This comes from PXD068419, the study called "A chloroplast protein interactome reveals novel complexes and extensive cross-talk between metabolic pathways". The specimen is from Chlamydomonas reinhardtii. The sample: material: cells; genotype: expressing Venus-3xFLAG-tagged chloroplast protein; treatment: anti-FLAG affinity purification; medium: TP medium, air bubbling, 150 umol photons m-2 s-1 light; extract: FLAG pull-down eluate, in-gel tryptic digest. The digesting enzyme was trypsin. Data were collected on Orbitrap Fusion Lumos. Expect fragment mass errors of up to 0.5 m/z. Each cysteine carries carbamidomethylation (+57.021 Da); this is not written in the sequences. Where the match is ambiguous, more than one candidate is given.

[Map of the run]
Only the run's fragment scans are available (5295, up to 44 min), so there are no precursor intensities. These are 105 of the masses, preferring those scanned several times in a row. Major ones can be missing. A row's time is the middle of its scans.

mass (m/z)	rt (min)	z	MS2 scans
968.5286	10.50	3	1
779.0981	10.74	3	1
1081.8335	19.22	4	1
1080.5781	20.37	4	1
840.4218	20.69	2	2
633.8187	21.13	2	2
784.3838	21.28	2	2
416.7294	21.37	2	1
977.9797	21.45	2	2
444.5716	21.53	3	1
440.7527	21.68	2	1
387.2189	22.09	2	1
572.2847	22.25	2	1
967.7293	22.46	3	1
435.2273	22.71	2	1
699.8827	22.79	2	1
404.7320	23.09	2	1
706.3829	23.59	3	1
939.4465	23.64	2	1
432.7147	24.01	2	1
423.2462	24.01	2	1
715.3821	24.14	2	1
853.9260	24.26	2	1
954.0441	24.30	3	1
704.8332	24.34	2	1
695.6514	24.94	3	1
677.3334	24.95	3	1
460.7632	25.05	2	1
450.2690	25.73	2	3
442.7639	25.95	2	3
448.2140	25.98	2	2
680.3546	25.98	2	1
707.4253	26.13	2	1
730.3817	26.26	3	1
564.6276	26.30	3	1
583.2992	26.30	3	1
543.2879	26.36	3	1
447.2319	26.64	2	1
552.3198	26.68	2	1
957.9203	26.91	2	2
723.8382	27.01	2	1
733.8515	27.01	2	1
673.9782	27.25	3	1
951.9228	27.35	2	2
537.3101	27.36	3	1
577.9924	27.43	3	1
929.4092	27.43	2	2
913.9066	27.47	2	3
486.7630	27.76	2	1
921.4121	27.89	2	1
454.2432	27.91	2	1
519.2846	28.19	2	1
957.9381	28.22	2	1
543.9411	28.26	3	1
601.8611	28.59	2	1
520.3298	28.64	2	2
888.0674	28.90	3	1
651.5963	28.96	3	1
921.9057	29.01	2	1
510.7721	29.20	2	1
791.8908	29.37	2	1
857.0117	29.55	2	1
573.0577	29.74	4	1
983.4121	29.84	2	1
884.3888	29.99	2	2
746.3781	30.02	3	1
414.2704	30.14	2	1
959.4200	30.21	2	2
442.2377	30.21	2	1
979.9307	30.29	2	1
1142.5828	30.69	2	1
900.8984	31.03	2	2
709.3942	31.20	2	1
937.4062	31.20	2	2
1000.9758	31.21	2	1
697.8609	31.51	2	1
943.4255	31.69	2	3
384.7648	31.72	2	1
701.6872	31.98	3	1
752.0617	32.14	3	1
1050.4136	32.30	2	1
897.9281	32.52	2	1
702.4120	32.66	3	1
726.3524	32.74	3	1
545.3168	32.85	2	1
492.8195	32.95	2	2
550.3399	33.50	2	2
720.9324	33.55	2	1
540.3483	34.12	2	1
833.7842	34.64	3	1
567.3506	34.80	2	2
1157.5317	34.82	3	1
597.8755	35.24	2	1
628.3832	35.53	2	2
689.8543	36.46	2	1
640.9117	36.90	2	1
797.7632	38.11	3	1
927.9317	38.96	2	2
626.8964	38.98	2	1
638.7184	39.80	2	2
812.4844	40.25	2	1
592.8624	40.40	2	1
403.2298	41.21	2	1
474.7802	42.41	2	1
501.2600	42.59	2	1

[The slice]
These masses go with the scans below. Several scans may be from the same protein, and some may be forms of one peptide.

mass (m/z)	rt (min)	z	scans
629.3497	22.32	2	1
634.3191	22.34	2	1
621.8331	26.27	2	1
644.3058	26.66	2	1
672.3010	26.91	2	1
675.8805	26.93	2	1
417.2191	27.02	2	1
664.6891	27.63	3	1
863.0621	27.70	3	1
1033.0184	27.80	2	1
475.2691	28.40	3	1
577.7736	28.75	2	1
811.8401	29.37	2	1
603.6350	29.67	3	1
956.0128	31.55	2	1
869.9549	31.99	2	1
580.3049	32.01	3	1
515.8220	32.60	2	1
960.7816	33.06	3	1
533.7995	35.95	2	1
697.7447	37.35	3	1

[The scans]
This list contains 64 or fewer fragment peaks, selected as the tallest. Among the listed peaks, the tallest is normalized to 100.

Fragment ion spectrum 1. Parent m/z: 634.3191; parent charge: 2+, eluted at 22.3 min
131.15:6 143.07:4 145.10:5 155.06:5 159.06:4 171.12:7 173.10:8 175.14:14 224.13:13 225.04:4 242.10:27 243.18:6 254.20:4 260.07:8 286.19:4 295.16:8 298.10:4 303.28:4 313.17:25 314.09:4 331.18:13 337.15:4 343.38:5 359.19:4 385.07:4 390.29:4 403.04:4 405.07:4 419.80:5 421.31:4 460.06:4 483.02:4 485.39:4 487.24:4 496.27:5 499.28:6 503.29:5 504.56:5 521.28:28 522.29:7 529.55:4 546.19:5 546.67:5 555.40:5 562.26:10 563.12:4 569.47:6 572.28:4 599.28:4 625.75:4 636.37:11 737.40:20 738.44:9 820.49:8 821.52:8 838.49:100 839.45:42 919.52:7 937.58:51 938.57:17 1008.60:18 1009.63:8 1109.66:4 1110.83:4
Interpretation: ASTAVTTDMSKR
P(correct): 0.99
Source protein: Ferredoxin--NADP reductase, chloroplastic (PETH, P53991)
Peak assignments: a2 131.15, b2 159.06, y1 175.14, b3-H2O 242.10, b3 260.07, y2-NH3 286.19, b4-H2O 313.17, b4 331.18, y3 390.29, y7(2+) 419.80, y4 521.28, y4 M+1 522.29, y10(2+) 555.40, y5 636.37, y6 737.40, y6 M+1 738.44, y7-H2O 820.49, y7 838.49, y7 M+1 839.45, y8-H2O 919.52, y8 937.58, y8 M+1 938.57, y9 1008.60, y9 M+1 1009.63, y10 1109.66

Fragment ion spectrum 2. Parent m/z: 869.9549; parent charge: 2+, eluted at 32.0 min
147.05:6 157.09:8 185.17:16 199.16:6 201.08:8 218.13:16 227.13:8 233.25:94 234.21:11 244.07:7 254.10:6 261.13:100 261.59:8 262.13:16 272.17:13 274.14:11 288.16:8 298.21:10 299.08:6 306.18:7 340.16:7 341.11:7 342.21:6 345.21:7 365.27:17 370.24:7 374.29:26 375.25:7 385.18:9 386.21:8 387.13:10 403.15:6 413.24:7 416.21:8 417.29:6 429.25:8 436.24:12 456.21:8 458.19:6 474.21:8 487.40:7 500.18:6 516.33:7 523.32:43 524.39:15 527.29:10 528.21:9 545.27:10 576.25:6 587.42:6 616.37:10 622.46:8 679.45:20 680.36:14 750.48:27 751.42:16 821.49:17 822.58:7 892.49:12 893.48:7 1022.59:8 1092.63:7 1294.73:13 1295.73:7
Interpretation: FLLASDAEAAAGVSAFAK
P(correct): 0.99
Source protein: SET domain-containing protein (CHLRE_08g368700v5, A0A2K3DH51)
Peak assignments: y1 147.05, y2-NH3 201.08, y2 218.13, a2 233.25, b2 261.13, y3 365.27, b3 374.29, b3 M+1 375.25, y4 436.24, y5 523.32, y5 M+1 524.39, y6 622.46, y7 679.45, y8 750.48, y8 M+1 751.42, y9 821.49, y9 M+1 822.58, y10 892.49, y10 M+1 893.48, y12 1092.63, y14 1294.73, y14 M+1 1295.73

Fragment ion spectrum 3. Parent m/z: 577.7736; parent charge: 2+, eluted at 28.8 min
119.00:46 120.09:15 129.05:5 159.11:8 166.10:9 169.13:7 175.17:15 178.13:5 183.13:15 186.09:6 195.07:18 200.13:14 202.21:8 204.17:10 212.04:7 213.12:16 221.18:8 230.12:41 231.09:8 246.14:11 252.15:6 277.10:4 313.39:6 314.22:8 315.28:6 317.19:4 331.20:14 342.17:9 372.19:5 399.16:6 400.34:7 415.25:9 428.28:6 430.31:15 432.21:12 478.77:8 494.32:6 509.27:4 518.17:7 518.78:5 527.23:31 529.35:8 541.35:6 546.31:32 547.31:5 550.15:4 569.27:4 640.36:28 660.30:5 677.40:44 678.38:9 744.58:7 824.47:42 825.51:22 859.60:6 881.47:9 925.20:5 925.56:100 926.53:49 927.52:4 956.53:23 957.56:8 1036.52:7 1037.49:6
Interpretation: TQTFMNWAR
P(correct): 0.99
Source protein: SET domain-containing protein (CHLRE_08g368700v5, A0A2K3DH51)
Peak assignments: immonium F 120.09, immonium W 159.11, y1 175.17, a2 202.21, b2-H2O 212.04, b2-NH3 213.12, b2 230.12, y2 246.14, b3-NH3 314.22, b3 331.20, y3-NH3 415.25, y3 432.21, y8(2+) 527.23, y4-NH3 529.35, y4 546.31, y4 M+1 547.31, y5-NH3 660.30, y5 677.40, y5 M+1 678.38, y6 824.47, y6 M+1 825.51, a7 881.47, y7 925.56, y7 M+1 926.53, y8-NH3 1036.52, y8-NH3 M+1 1037.49

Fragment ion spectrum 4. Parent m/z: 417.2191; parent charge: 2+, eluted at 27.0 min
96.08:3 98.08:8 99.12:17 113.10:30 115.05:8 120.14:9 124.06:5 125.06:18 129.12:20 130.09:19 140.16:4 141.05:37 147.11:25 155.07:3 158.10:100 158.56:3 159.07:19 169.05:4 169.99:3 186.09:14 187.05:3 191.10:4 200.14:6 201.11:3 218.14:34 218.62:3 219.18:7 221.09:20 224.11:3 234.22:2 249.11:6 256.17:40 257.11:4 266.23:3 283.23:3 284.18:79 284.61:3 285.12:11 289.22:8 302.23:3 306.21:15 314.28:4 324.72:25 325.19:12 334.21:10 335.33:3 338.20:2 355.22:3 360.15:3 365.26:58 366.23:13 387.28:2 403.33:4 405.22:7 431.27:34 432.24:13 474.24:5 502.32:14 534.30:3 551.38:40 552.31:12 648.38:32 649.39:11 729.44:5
Interpretation: NAPWFAK
P(correct): 0.99
Source protein: SET domain-containing protein (CHLRE_08g368700v5, A0A2K3DH51)
Peak assignments: immonium F 120.14, y1-H2O 129.12, y1 147.11, a2 158.10, immonium W 159.07, b2-NH3 169.05, b2 186.09, y2-H2O 200.14, y2 218.14, b3-NH3 266.23, b3 283.23, y5(2+) 324.72, y3 365.26, y3 M+1 366.23, y4-NH3 534.30, y4 551.38, y4 M+1 552.31, y5 648.38, y5 M+1 649.39

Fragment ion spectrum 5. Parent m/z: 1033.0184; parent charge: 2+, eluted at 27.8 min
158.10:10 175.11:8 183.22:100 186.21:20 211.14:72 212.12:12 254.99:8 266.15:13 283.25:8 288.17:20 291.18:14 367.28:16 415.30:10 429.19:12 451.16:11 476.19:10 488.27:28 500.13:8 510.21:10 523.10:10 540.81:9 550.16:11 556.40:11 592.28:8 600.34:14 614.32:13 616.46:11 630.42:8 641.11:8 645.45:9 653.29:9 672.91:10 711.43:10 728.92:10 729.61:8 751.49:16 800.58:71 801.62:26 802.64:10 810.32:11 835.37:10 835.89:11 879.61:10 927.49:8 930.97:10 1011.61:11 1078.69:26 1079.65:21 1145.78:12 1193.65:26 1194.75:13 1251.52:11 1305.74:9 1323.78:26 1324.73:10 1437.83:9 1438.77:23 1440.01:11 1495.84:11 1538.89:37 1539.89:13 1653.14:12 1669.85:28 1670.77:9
Interpretation: GKPIMTDEDYDALKAELR
P(correct): 0.99
Source protein: Uncharacterized protein (CHLRE_07g340200v5, A8ITK6)
Peak assignments: y1-NH3 or a2 158.10, y1 175.11, b2 186.21, b3-NH3 266.15, b3 283.25, y2 288.17, y4 488.27, a6 600.34, y5 616.46, y6 729.61, y7 800.58, y7 M+1 801.62, y14(2+) 835.37, y9 1078.69, y9 M+1 1079.65, y10 1193.65, y10 M+1 1194.75, y11-NH3 1305.74, y12 1437.83, y13 1538.89, y13 M+1 1539.89, y14 1669.85, y14 M+1 1670.77

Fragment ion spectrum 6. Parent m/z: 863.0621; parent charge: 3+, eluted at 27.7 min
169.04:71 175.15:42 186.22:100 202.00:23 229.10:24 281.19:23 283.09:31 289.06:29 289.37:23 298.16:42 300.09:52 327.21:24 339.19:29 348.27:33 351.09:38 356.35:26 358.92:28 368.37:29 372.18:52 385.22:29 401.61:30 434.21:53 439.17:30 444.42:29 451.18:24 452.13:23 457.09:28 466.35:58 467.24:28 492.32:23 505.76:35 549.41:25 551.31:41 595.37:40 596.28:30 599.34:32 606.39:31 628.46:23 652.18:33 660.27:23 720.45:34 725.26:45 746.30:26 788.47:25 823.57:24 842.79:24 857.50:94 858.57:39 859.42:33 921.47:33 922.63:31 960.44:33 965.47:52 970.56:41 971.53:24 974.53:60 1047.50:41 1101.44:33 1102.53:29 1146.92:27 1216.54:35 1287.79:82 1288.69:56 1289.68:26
Interpretation: GQNLVECPNCKADMIFDEYKR
P(correct): 0.99
Source protein: Uncharacterized protein (CHLRE_07g340200v5, A8ITK6)
Peak assignments: y1 175.15, b2 186.22, b3 300.09, a4 385.22, y3 466.35, y4 595.37, y12(2+) 788.47, y6 857.50, y6 M+1 858.57, y7 970.56, y7 M+1 971.53, y8 1101.44, y8 M+1 1102.53, y9 1216.54, y10 1287.79, y10 M+1 1288.69

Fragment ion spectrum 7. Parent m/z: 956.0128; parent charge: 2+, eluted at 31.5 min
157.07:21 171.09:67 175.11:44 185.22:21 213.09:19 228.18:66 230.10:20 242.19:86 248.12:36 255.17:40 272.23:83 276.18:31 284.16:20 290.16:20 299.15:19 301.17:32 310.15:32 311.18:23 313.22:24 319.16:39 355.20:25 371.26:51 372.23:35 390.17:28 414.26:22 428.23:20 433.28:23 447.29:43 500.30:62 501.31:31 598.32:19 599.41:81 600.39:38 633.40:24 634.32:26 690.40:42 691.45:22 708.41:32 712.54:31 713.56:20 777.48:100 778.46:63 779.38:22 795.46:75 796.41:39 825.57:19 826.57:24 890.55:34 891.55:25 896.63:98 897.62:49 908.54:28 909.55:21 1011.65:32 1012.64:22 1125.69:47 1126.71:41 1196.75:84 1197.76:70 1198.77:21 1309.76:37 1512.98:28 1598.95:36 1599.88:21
Interpretation: GLAASSDIANDALIVEVPR
P(correct): 0.99
Source protein: SET domain-containing protein (CHLRE_08g368700v5, A0A2K3DH51)
Peak assignments: y1-H2O 157.07, b2 171.09, y1 175.11, b3 242.19, y2 272.23, b4 313.22, y3 371.26, y4 500.30, y5 599.41, y5 M+1 600.39, y6 712.54, y7 825.57, y16-H2O(2+) 826.57, y8 896.63, y8 M+1 897.62, y9 1011.65, y9 M+1 1012.64, y10 1125.69, y10 M+1 1126.71, y11 1196.75, y11 M+1 1197.76, y12 1309.76, y15 1598.95, y15 M+1 1599.88

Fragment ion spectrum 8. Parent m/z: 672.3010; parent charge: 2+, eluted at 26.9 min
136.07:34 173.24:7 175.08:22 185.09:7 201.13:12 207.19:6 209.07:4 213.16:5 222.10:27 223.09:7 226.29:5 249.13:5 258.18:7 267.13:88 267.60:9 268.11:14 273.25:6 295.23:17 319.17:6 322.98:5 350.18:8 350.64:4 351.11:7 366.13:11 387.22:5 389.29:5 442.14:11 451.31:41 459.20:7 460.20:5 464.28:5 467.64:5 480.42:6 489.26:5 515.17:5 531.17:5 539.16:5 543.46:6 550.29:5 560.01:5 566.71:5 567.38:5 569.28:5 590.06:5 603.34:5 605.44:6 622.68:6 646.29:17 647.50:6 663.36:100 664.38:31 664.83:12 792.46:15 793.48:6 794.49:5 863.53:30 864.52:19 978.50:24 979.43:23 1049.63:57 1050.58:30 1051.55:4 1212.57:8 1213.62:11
Interpretation: MYADAEPDYLR
P(correct): 0.99
Source protein: Uncharacterized protein (CHLRE_07g340200v5, A8ITK6)
Peak assignments: immonium Y 136.07, y1 175.08, a2 267.13, b2 295.23, b3 366.13, y3 451.31, y5-NH3 646.29, y6 792.46, y6 M+1 793.48, y7 863.53, y7 M+1 864.52, y8 978.50, y9 1049.63, y9 M+1 1050.58, y10 1212.57

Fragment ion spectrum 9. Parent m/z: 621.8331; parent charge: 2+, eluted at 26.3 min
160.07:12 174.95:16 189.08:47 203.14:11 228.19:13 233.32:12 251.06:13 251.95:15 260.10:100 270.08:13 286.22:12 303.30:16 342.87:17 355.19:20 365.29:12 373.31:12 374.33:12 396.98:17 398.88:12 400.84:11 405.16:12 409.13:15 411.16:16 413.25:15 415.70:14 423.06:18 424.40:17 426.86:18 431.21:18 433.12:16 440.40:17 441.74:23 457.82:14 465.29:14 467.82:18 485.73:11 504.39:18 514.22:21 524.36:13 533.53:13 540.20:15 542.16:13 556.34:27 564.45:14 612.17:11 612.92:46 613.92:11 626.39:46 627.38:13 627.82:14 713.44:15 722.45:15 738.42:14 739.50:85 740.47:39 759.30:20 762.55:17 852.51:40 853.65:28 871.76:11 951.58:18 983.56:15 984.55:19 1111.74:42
Interpretation: MGAMLLWHKR
P(correct): 0.99
Source protein: SET domain-containing protein (CHLRE_08g368700v5, A0A2K3DH51)
Peak assignments: b2 189.08, b3 260.10, y2-NH3 286.22, y2 303.30, b4-H2O 373.31, y6(2+) 426.86, y3 440.40, b5 504.39, y9(2+) 556.34, precursor-H2O(2+) 612.92, y4 626.39, y4 M+1 627.38, y5-NH3 722.45, y5 739.50, y5 M+1 740.47, y6 852.51, y6 M+1 853.65, y7 983.56, y9 1111.74

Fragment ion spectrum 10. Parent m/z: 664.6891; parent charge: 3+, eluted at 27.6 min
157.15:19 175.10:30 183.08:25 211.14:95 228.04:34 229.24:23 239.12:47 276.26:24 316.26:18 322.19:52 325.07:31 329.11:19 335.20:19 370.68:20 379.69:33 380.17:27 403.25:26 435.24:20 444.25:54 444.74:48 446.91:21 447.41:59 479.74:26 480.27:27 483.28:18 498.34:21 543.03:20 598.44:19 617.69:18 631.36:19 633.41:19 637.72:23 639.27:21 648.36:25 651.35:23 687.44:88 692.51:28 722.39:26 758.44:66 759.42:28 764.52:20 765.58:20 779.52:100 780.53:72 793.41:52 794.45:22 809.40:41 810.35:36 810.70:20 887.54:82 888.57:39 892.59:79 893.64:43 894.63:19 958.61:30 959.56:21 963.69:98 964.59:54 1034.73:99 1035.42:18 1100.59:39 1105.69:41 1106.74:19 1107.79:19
Interpretation: KGGAGSASAAEAAALSFRIEK
P(correct): 0.99
Source protein: SET domain-containing protein (CHLRE_08g368700v5, A0A2K3DH51)
Peak assignments: y2 276.26, b10(2+) 379.69, b11-H2O(2+) 435.24, b11(2+) 444.25, y7(2+) 446.91, b12(2+) 479.74, b15-H2O(2+) or b8-H2O 598.44, b9 687.44, y5 692.51, b10 758.44, b10 M+1 759.42, y6 779.52, b11 887.54, b11 M+1 888.57, y7 892.59, y7 M+1 893.64, b12 958.61, b12 M+1 959.56, y8 963.69, y8 M+1 964.59, y9 1034.73, b14 1100.59, y10 1105.69, y10 M+1 1106.74

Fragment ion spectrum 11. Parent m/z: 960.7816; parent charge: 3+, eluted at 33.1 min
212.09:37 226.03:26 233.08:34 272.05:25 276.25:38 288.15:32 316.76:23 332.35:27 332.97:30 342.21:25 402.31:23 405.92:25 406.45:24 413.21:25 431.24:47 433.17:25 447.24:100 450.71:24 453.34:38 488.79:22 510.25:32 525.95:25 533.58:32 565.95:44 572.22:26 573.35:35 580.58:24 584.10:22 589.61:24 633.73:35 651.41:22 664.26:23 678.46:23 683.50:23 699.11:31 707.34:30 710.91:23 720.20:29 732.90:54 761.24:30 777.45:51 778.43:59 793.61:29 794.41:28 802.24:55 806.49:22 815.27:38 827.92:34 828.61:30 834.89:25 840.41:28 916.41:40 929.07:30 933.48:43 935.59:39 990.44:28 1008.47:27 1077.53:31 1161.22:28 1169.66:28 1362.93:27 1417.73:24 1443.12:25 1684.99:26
Interpretation: no peptide assigned

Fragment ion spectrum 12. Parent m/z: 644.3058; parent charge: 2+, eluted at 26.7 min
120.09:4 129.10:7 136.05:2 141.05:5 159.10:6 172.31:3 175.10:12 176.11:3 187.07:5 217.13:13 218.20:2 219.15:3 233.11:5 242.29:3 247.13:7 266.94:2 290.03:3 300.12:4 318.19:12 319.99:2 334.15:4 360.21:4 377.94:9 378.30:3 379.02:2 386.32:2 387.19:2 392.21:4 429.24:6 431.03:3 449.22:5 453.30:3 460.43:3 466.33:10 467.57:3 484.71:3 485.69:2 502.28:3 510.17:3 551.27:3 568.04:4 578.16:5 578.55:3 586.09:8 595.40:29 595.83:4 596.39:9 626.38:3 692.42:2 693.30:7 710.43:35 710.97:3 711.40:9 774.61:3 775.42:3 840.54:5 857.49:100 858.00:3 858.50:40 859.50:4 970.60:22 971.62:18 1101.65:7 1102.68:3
Relative to scan 6, the neutral mass is about 1299.57 Da lighter. Recurring here: that scan's y1, y3, y4, y6, y7 and y8.
Interpretation: ADMIFDEYKR
P(correct): 0.99
Source protein: Uncharacterized protein (CHLRE_07g340200v5, A8ITK6)
Peak assignments: immonium F 120.09, immonium Y 136.05, a2 159.10, y1 175.10, b2 187.07, b3-H2O 300.12, b3 318.19, y6(2+) 429.24, y3-NH3 449.22, y3 466.33, y4 595.40, y5-H2O 692.42, y5 710.43, y6-NH3 840.54, y6 857.49, y7 970.60, y8 1101.65, y8 M+1 1102.68

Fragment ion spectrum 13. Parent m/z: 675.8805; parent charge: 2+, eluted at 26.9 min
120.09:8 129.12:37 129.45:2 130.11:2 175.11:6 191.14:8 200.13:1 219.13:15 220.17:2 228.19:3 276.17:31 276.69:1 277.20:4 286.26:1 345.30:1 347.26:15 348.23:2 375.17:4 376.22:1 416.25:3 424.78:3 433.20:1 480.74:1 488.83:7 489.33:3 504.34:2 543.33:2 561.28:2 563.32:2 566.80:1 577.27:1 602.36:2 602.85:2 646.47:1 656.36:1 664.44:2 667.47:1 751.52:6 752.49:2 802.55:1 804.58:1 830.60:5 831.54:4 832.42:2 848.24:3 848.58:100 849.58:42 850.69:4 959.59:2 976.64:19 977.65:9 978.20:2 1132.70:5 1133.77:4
Interpretation: FAGVKPSTFAGIR
P(correct): 0.99
Source protein: SET domain-containing protein (CHLRE_08g368700v5, A0A2K3DH51)
Peak assignments: y1 175.11, a2 191.14, b2 219.13, b3 276.17, y3 345.30, a4 347.26, b4 375.17, b4 M+1 376.22, y4 416.25, y8(2+) 424.78, y9(2+) 488.83, y5 563.32, y7 751.52, y7 M+1 752.49, y8-H2O 830.60, y8 848.58, y8 M+1 849.58, y9-NH3 959.59, y9 976.64, y9 M+1 977.65, y11 1132.70, y11 M+1 1133.77

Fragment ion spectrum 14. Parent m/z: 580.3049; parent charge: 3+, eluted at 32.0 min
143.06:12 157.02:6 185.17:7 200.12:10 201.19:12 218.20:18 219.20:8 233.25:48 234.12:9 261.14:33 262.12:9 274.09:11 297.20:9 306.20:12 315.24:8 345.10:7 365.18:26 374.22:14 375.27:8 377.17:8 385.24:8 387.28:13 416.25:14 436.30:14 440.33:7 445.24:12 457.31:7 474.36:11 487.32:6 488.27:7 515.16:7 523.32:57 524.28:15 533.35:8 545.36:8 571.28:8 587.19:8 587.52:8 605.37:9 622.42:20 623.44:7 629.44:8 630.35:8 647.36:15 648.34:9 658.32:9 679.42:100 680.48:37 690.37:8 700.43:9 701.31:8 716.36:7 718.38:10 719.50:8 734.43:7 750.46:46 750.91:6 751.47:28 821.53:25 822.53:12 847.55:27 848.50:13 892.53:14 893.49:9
The same neutral mass as scan 2, in a different charge state and at about the same time. Recurring here: that scan's y3, y4, y5, y6, y7, y8, y9 and y10.
Interpretation: FLLASDAEAAAGVSAFAK
P(correct): 0.99
Source protein: SET domain-containing protein (CHLRE_08g368700v5, A0A2K3DH51)
Peak assignments: y2-NH3 201.19, y2 218.20, a2 233.25, b2 261.14, y3 365.18, b3 374.22, y4 436.30, b4 445.24, y5 523.32, y5 M+1 524.28, y6-NH3 605.37, y6 622.42, y6 M+1 623.44, b6-H2O 629.44, b6 647.36, y7 679.42, y7 M+1 680.48, a7 690.37, b7-H2O 700.43, b7 718.38, y8 750.46, y9 821.53, y9 M+1 822.53, b8 847.55, b8 M+1 848.50, y10 892.53, y10 M+1 893.49

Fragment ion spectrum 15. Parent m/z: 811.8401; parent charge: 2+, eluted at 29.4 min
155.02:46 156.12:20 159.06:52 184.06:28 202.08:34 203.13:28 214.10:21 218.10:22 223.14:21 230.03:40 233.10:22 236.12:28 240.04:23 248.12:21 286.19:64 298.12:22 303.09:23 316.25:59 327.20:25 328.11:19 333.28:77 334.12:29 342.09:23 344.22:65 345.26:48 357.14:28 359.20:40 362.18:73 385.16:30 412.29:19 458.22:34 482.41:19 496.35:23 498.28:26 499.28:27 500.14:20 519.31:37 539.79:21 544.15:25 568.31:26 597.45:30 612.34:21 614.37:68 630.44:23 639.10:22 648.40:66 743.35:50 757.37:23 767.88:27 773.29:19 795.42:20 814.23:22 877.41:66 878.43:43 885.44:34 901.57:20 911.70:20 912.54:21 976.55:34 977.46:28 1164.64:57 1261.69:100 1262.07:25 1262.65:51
Interpretation: NSCPGMVNDEWWK
P(correct): 0.99
Source protein: SET domain-containing protein (CHLRE_08g368700v5, A0A2K3DH51)
Peak assignments: immonium W 159.06, b2-H2O 184.06, b2 202.08, y2 333.28, b3-H2O 344.22, b3 362.18, b5-H2O 498.28, b5-NH3 499.28, y3 519.31, y4 648.40, y6 877.41, y6 M+1 878.43, y7 976.55, y9 1164.64, y10 1261.69

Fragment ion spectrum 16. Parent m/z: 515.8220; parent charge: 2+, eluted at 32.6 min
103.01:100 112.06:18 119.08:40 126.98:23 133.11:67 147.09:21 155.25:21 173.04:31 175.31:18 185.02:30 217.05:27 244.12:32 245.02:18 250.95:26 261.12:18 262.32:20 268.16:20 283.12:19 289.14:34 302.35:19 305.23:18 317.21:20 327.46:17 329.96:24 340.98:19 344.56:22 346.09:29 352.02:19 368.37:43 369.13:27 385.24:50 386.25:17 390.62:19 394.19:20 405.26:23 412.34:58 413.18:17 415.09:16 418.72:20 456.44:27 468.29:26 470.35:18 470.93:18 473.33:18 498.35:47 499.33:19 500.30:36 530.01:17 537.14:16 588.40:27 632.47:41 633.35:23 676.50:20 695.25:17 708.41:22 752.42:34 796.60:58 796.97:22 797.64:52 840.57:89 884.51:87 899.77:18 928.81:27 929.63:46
Interpretation: unassigned

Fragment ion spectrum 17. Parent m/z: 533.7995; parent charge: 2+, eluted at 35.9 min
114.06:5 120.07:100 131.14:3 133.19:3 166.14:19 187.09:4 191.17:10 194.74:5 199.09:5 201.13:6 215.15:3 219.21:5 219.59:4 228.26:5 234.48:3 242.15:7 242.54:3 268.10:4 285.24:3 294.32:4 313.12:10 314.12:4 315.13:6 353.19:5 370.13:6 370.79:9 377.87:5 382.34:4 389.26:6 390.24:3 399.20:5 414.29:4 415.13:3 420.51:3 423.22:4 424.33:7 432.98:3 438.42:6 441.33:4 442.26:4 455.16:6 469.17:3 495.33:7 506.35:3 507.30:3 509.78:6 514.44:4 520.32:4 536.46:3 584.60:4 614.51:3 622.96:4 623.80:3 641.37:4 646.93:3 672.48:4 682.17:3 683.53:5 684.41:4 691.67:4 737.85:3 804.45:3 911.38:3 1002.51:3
Interpretation: ITVQLQAFF
P(correct): 0.99
Source protein: Small ribosomal subunit protein eS19 (CHLRE_02g106600v5, A8I403)
Peak assignments: immonium F 120.07, y1 166.14, a2 187.09, b2 215.15, y2 313.12, b4-H2O 424.33, b4 442.26, y4-NH3 495.33, b6 683.53

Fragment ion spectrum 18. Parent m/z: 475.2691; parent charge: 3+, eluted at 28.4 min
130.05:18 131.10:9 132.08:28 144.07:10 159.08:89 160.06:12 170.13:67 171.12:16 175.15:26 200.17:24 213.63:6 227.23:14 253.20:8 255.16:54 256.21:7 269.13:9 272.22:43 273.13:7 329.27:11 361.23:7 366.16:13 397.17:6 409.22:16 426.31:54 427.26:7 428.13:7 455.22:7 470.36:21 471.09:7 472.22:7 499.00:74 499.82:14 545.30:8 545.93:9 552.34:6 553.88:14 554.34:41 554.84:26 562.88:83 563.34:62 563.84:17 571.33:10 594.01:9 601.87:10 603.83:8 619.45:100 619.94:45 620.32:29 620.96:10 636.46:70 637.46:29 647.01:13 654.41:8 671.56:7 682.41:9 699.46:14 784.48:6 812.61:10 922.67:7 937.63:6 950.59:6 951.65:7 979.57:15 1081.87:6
Interpretation: WLQGFRPLPPGR
P(correct): 0.99
Source protein: SET domain-containing protein (CHLRE_08g368700v5, A0A2K3DH51)
Peak assignments: immonium W 159.08, y1 175.15, y4(2+) 213.63, a2 272.22, y3 329.27, y7(2+) 397.17, y4-NH3 409.22, y4 426.31, y4 M+1 427.26, y8(2+) 470.36, y9(2+) 499.00, y10(2+) 562.88, y11(2+) 619.45, y6 636.46, y6 M+1 637.46, y8-NH3 922.67, y9-NH3 979.57

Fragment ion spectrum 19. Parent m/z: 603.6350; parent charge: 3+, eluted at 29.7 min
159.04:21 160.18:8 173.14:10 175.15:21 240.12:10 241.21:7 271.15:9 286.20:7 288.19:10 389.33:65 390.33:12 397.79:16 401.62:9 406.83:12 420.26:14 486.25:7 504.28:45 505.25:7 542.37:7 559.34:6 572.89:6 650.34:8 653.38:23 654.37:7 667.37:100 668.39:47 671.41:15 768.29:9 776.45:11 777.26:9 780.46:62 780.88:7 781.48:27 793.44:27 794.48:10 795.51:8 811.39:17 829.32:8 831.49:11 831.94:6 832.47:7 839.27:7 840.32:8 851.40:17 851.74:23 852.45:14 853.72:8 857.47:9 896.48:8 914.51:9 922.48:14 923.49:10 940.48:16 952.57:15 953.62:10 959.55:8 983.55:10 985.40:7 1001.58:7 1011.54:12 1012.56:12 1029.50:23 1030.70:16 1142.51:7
Interpretation: EQQREWTALYDTLR
P(correct): 0.99
Source protein: SET domain-containing protein (CHLRE_08g368700v5, A0A2K3DH51)
Peak assignments: immonium W 159.04, y1 175.15, b2-H2O 240.12, y2 288.19, y3 389.33, y3 M+1 390.33, y4-H2O 486.25, y4 504.28, y4 M+1 505.25, b4 542.37, y5-NH3 650.34, b10(2+) or b5-H2O 653.38, y5 667.37, y5 M+1 668.39, b5 671.41, y12(2+) 776.45, y6 780.46, y13-H2O(2+) 831.49, y13(2+) or b6-NH3 840.32, y7 851.40, b6 857.47, b7-H2O 940.48, y8 952.57, y8 M+1 953.62, b8-H2O 1011.54, b8 1029.50, b9 1142.51

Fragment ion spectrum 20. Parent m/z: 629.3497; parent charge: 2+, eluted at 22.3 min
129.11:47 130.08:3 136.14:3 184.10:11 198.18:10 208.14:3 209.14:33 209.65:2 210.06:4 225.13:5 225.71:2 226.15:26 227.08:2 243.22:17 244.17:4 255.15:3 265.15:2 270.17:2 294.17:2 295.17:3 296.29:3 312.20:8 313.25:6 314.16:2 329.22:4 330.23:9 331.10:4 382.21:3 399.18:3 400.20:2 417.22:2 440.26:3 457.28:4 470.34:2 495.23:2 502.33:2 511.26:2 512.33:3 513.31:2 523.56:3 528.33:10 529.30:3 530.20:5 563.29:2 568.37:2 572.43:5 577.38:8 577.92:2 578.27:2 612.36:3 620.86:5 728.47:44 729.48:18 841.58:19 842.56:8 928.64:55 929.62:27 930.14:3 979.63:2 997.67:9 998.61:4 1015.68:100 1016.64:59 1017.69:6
Interpretation: NKSSIVTAQGPR
P(correct): 0.99
Source protein: Uncharacterized protein (CHLRE_07g340200v5, A8ITK6)
Peak assignments: b2-H2O 225.13, b2-NH3 226.15, b2 243.22, y2-NH3 255.15, b3-H2O or y3-NH3 312.20, y3 329.22, b3 330.23, b4-H2O 399.18, b4 417.22, y4-NH3 440.26, y4 457.28, a5 502.33, y5-NH3 511.26, b5-H2O 512.33, y5 528.33, y5 M+1 529.30, y11(2+) 572.43, y7 728.47, y7 M+1 729.48, y8 841.58, y8 M+1 842.56, y9 928.64, b9 929.62, y10-H2O 997.67, y10 1015.68, y10 M+1 1016.64

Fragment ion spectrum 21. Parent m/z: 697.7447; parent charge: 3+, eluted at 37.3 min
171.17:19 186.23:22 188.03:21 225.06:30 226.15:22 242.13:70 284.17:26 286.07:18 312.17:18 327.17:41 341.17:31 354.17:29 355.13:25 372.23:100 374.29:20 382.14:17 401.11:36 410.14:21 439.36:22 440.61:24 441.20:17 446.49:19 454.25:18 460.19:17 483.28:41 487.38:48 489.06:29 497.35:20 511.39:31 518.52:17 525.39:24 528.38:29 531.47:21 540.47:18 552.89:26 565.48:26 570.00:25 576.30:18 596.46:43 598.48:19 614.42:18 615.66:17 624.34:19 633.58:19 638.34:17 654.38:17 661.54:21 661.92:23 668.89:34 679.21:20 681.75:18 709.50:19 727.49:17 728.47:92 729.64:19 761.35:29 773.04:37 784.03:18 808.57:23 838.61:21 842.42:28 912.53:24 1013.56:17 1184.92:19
Interpretation: LAGLVAALVVGNTALGLADPQK
P(correct): 0.99
Source protein: SET domain-containing protein (CHLRE_08g368700v5, A0A2K3DH51)
Peak assignments: b3 242.13, y3 372.23, b5 454.25, b11(2+) 483.28, y4 487.38, a6 497.35, b6 525.39, b7 596.46, y6-NH3 654.38, b8 709.50, y7 728.47, y7 M+1 729.64, y16(2+) 784.03, b9 808.57, y9 912.53, y10 1013.56

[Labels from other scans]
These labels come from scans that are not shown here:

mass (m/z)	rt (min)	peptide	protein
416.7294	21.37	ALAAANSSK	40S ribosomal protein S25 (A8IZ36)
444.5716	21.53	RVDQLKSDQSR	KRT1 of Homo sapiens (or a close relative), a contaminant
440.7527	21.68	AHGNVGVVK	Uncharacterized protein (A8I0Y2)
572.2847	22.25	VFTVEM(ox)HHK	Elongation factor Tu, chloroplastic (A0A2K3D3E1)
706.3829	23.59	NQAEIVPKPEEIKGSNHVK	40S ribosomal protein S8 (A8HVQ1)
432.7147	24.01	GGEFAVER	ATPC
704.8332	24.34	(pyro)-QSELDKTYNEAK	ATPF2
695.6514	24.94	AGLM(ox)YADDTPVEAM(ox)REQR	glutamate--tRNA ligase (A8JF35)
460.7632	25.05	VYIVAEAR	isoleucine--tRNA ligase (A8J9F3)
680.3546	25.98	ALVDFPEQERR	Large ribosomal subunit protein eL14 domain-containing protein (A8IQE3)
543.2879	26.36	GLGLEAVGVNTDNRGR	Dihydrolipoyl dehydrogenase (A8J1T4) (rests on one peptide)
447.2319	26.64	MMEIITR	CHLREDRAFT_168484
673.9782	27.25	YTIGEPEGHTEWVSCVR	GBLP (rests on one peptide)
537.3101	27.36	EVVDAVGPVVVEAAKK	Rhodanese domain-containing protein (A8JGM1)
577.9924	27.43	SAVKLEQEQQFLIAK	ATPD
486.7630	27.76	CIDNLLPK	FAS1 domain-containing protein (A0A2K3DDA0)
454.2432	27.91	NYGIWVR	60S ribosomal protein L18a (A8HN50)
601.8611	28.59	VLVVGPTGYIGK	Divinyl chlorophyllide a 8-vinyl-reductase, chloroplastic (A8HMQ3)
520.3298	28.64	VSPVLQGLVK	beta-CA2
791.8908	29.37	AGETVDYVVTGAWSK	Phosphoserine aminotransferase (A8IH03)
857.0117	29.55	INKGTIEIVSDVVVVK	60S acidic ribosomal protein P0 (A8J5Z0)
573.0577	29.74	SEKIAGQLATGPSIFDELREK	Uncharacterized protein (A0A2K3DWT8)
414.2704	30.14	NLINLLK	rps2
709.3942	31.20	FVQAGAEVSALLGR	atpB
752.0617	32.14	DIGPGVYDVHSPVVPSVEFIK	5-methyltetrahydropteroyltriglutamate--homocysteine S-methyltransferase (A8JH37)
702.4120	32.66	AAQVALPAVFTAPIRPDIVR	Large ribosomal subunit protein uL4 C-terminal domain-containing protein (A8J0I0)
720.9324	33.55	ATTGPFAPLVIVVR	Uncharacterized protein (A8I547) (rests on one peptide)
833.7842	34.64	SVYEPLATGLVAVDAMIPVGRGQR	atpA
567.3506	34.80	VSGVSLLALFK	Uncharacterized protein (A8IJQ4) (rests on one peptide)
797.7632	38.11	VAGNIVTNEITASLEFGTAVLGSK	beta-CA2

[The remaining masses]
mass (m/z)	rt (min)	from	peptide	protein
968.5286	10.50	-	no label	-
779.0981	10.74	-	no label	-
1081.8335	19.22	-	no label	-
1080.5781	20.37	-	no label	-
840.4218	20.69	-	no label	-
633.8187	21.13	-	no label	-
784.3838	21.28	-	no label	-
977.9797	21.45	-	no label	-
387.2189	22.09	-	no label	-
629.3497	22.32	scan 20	NKSSIVTAQGPR	Uncharacterized protein (A8ITK6)
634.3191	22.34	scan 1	ASTAVTTDMSKR	PETH
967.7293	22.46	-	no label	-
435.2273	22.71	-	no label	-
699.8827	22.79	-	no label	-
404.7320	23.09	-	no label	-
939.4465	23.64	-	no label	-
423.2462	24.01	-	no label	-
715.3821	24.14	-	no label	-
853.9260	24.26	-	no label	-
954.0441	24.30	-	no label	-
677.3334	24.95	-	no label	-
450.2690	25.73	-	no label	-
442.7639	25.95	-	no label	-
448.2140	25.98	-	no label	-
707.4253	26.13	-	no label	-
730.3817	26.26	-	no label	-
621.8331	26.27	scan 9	MGAMLLWHKR	SET domain-containing protein (A0A2K3DH51)
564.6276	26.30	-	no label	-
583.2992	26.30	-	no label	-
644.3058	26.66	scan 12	ADMIFDEYKR	Uncharacterized protein (A8ITK6)
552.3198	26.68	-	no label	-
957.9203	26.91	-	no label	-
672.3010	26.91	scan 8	MYADAEPDYLR	Uncharacterized protein (A8ITK6)
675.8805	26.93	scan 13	FAGVKPSTFAGIR	SET domain-containing protein (A0A2K3DH51)
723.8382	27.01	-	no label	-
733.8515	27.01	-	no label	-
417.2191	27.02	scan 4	NAPWFAK	SET domain-containing protein (A0A2K3DH51)
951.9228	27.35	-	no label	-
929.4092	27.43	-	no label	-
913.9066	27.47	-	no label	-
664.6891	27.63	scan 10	KGGAGSASAAEAAALSFRIEK	SET domain-containing protein (A0A2K3DH51)
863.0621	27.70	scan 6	GQNLVECPNCKADMIFDEYKR	Uncharacterized protein (A8ITK6)
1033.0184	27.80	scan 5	GKPIMTDEDYDALKAELR	Uncharacterized protein (A8ITK6)
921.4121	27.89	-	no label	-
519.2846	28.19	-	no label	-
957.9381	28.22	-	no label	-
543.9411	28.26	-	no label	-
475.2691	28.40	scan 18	WLQGFRPLPPGR	SET domain-containing protein (A0A2K3DH51)
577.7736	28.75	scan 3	TQTFMNWAR	SET domain-containing protein (A0A2K3DH51)
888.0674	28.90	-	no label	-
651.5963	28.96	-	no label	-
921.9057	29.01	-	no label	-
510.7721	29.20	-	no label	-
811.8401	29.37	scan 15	NSCPGMVNDEWWK	SET domain-containing protein (A0A2K3DH51)
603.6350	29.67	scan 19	EQQREWTALYDTLR	SET domain-containing protein (A0A2K3DH51)
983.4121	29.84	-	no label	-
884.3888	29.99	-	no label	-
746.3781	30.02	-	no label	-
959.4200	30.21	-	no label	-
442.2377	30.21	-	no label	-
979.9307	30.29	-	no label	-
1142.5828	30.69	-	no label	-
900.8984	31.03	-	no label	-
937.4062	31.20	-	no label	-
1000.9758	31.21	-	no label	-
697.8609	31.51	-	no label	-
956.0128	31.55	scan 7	GLAASSDIANDALIVEVPR	SET domain-containing protein (A0A2K3DH51)
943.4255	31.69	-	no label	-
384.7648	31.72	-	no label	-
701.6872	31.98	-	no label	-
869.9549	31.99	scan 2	FLLASDAEAAAGVSAFAK	SET domain-containing protein (A0A2K3DH51)
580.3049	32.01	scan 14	FLLASDAEAAAGVSAFAK	SET domain-containing protein (A0A2K3DH51)
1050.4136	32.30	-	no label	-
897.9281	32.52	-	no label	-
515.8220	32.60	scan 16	no label	-
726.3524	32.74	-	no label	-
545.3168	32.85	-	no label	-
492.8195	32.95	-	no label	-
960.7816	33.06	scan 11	no label	-
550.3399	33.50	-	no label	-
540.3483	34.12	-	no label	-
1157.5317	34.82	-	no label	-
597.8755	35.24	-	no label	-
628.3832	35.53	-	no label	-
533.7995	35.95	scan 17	ITVQLQAFF	Small ribosomal subunit protein eS19 (A8I403)
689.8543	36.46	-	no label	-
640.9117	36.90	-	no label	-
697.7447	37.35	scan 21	LAGLVAALVVGNTALGLADPQK	SET domain-containing protein (A0A2K3DH51)
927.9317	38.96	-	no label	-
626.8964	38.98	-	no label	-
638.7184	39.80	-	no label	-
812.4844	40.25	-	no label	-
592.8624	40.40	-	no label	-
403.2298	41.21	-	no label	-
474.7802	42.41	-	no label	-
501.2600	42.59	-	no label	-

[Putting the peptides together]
- Scans 2, 3, 4, 7, 9, 10, 13, 14, 15, 18, 19 and 21: 11 peptides of SET domain-containing protein (CHLRE_08g368700v5, A0A2K3DH51). These scans cover residues 63-71, 78-109, 121-150, 193-206, 249-270, 374-385, 419-436 and 484-504 of its 517 residues.
- Scans 5, 6, 8, 12 and 20: 5 peptides of Uncharacterized protein (CHLRE_07g340200v5, A8ITK6). These scans cover residues 137-166, 174-184 and 278-298 of its 333 residues.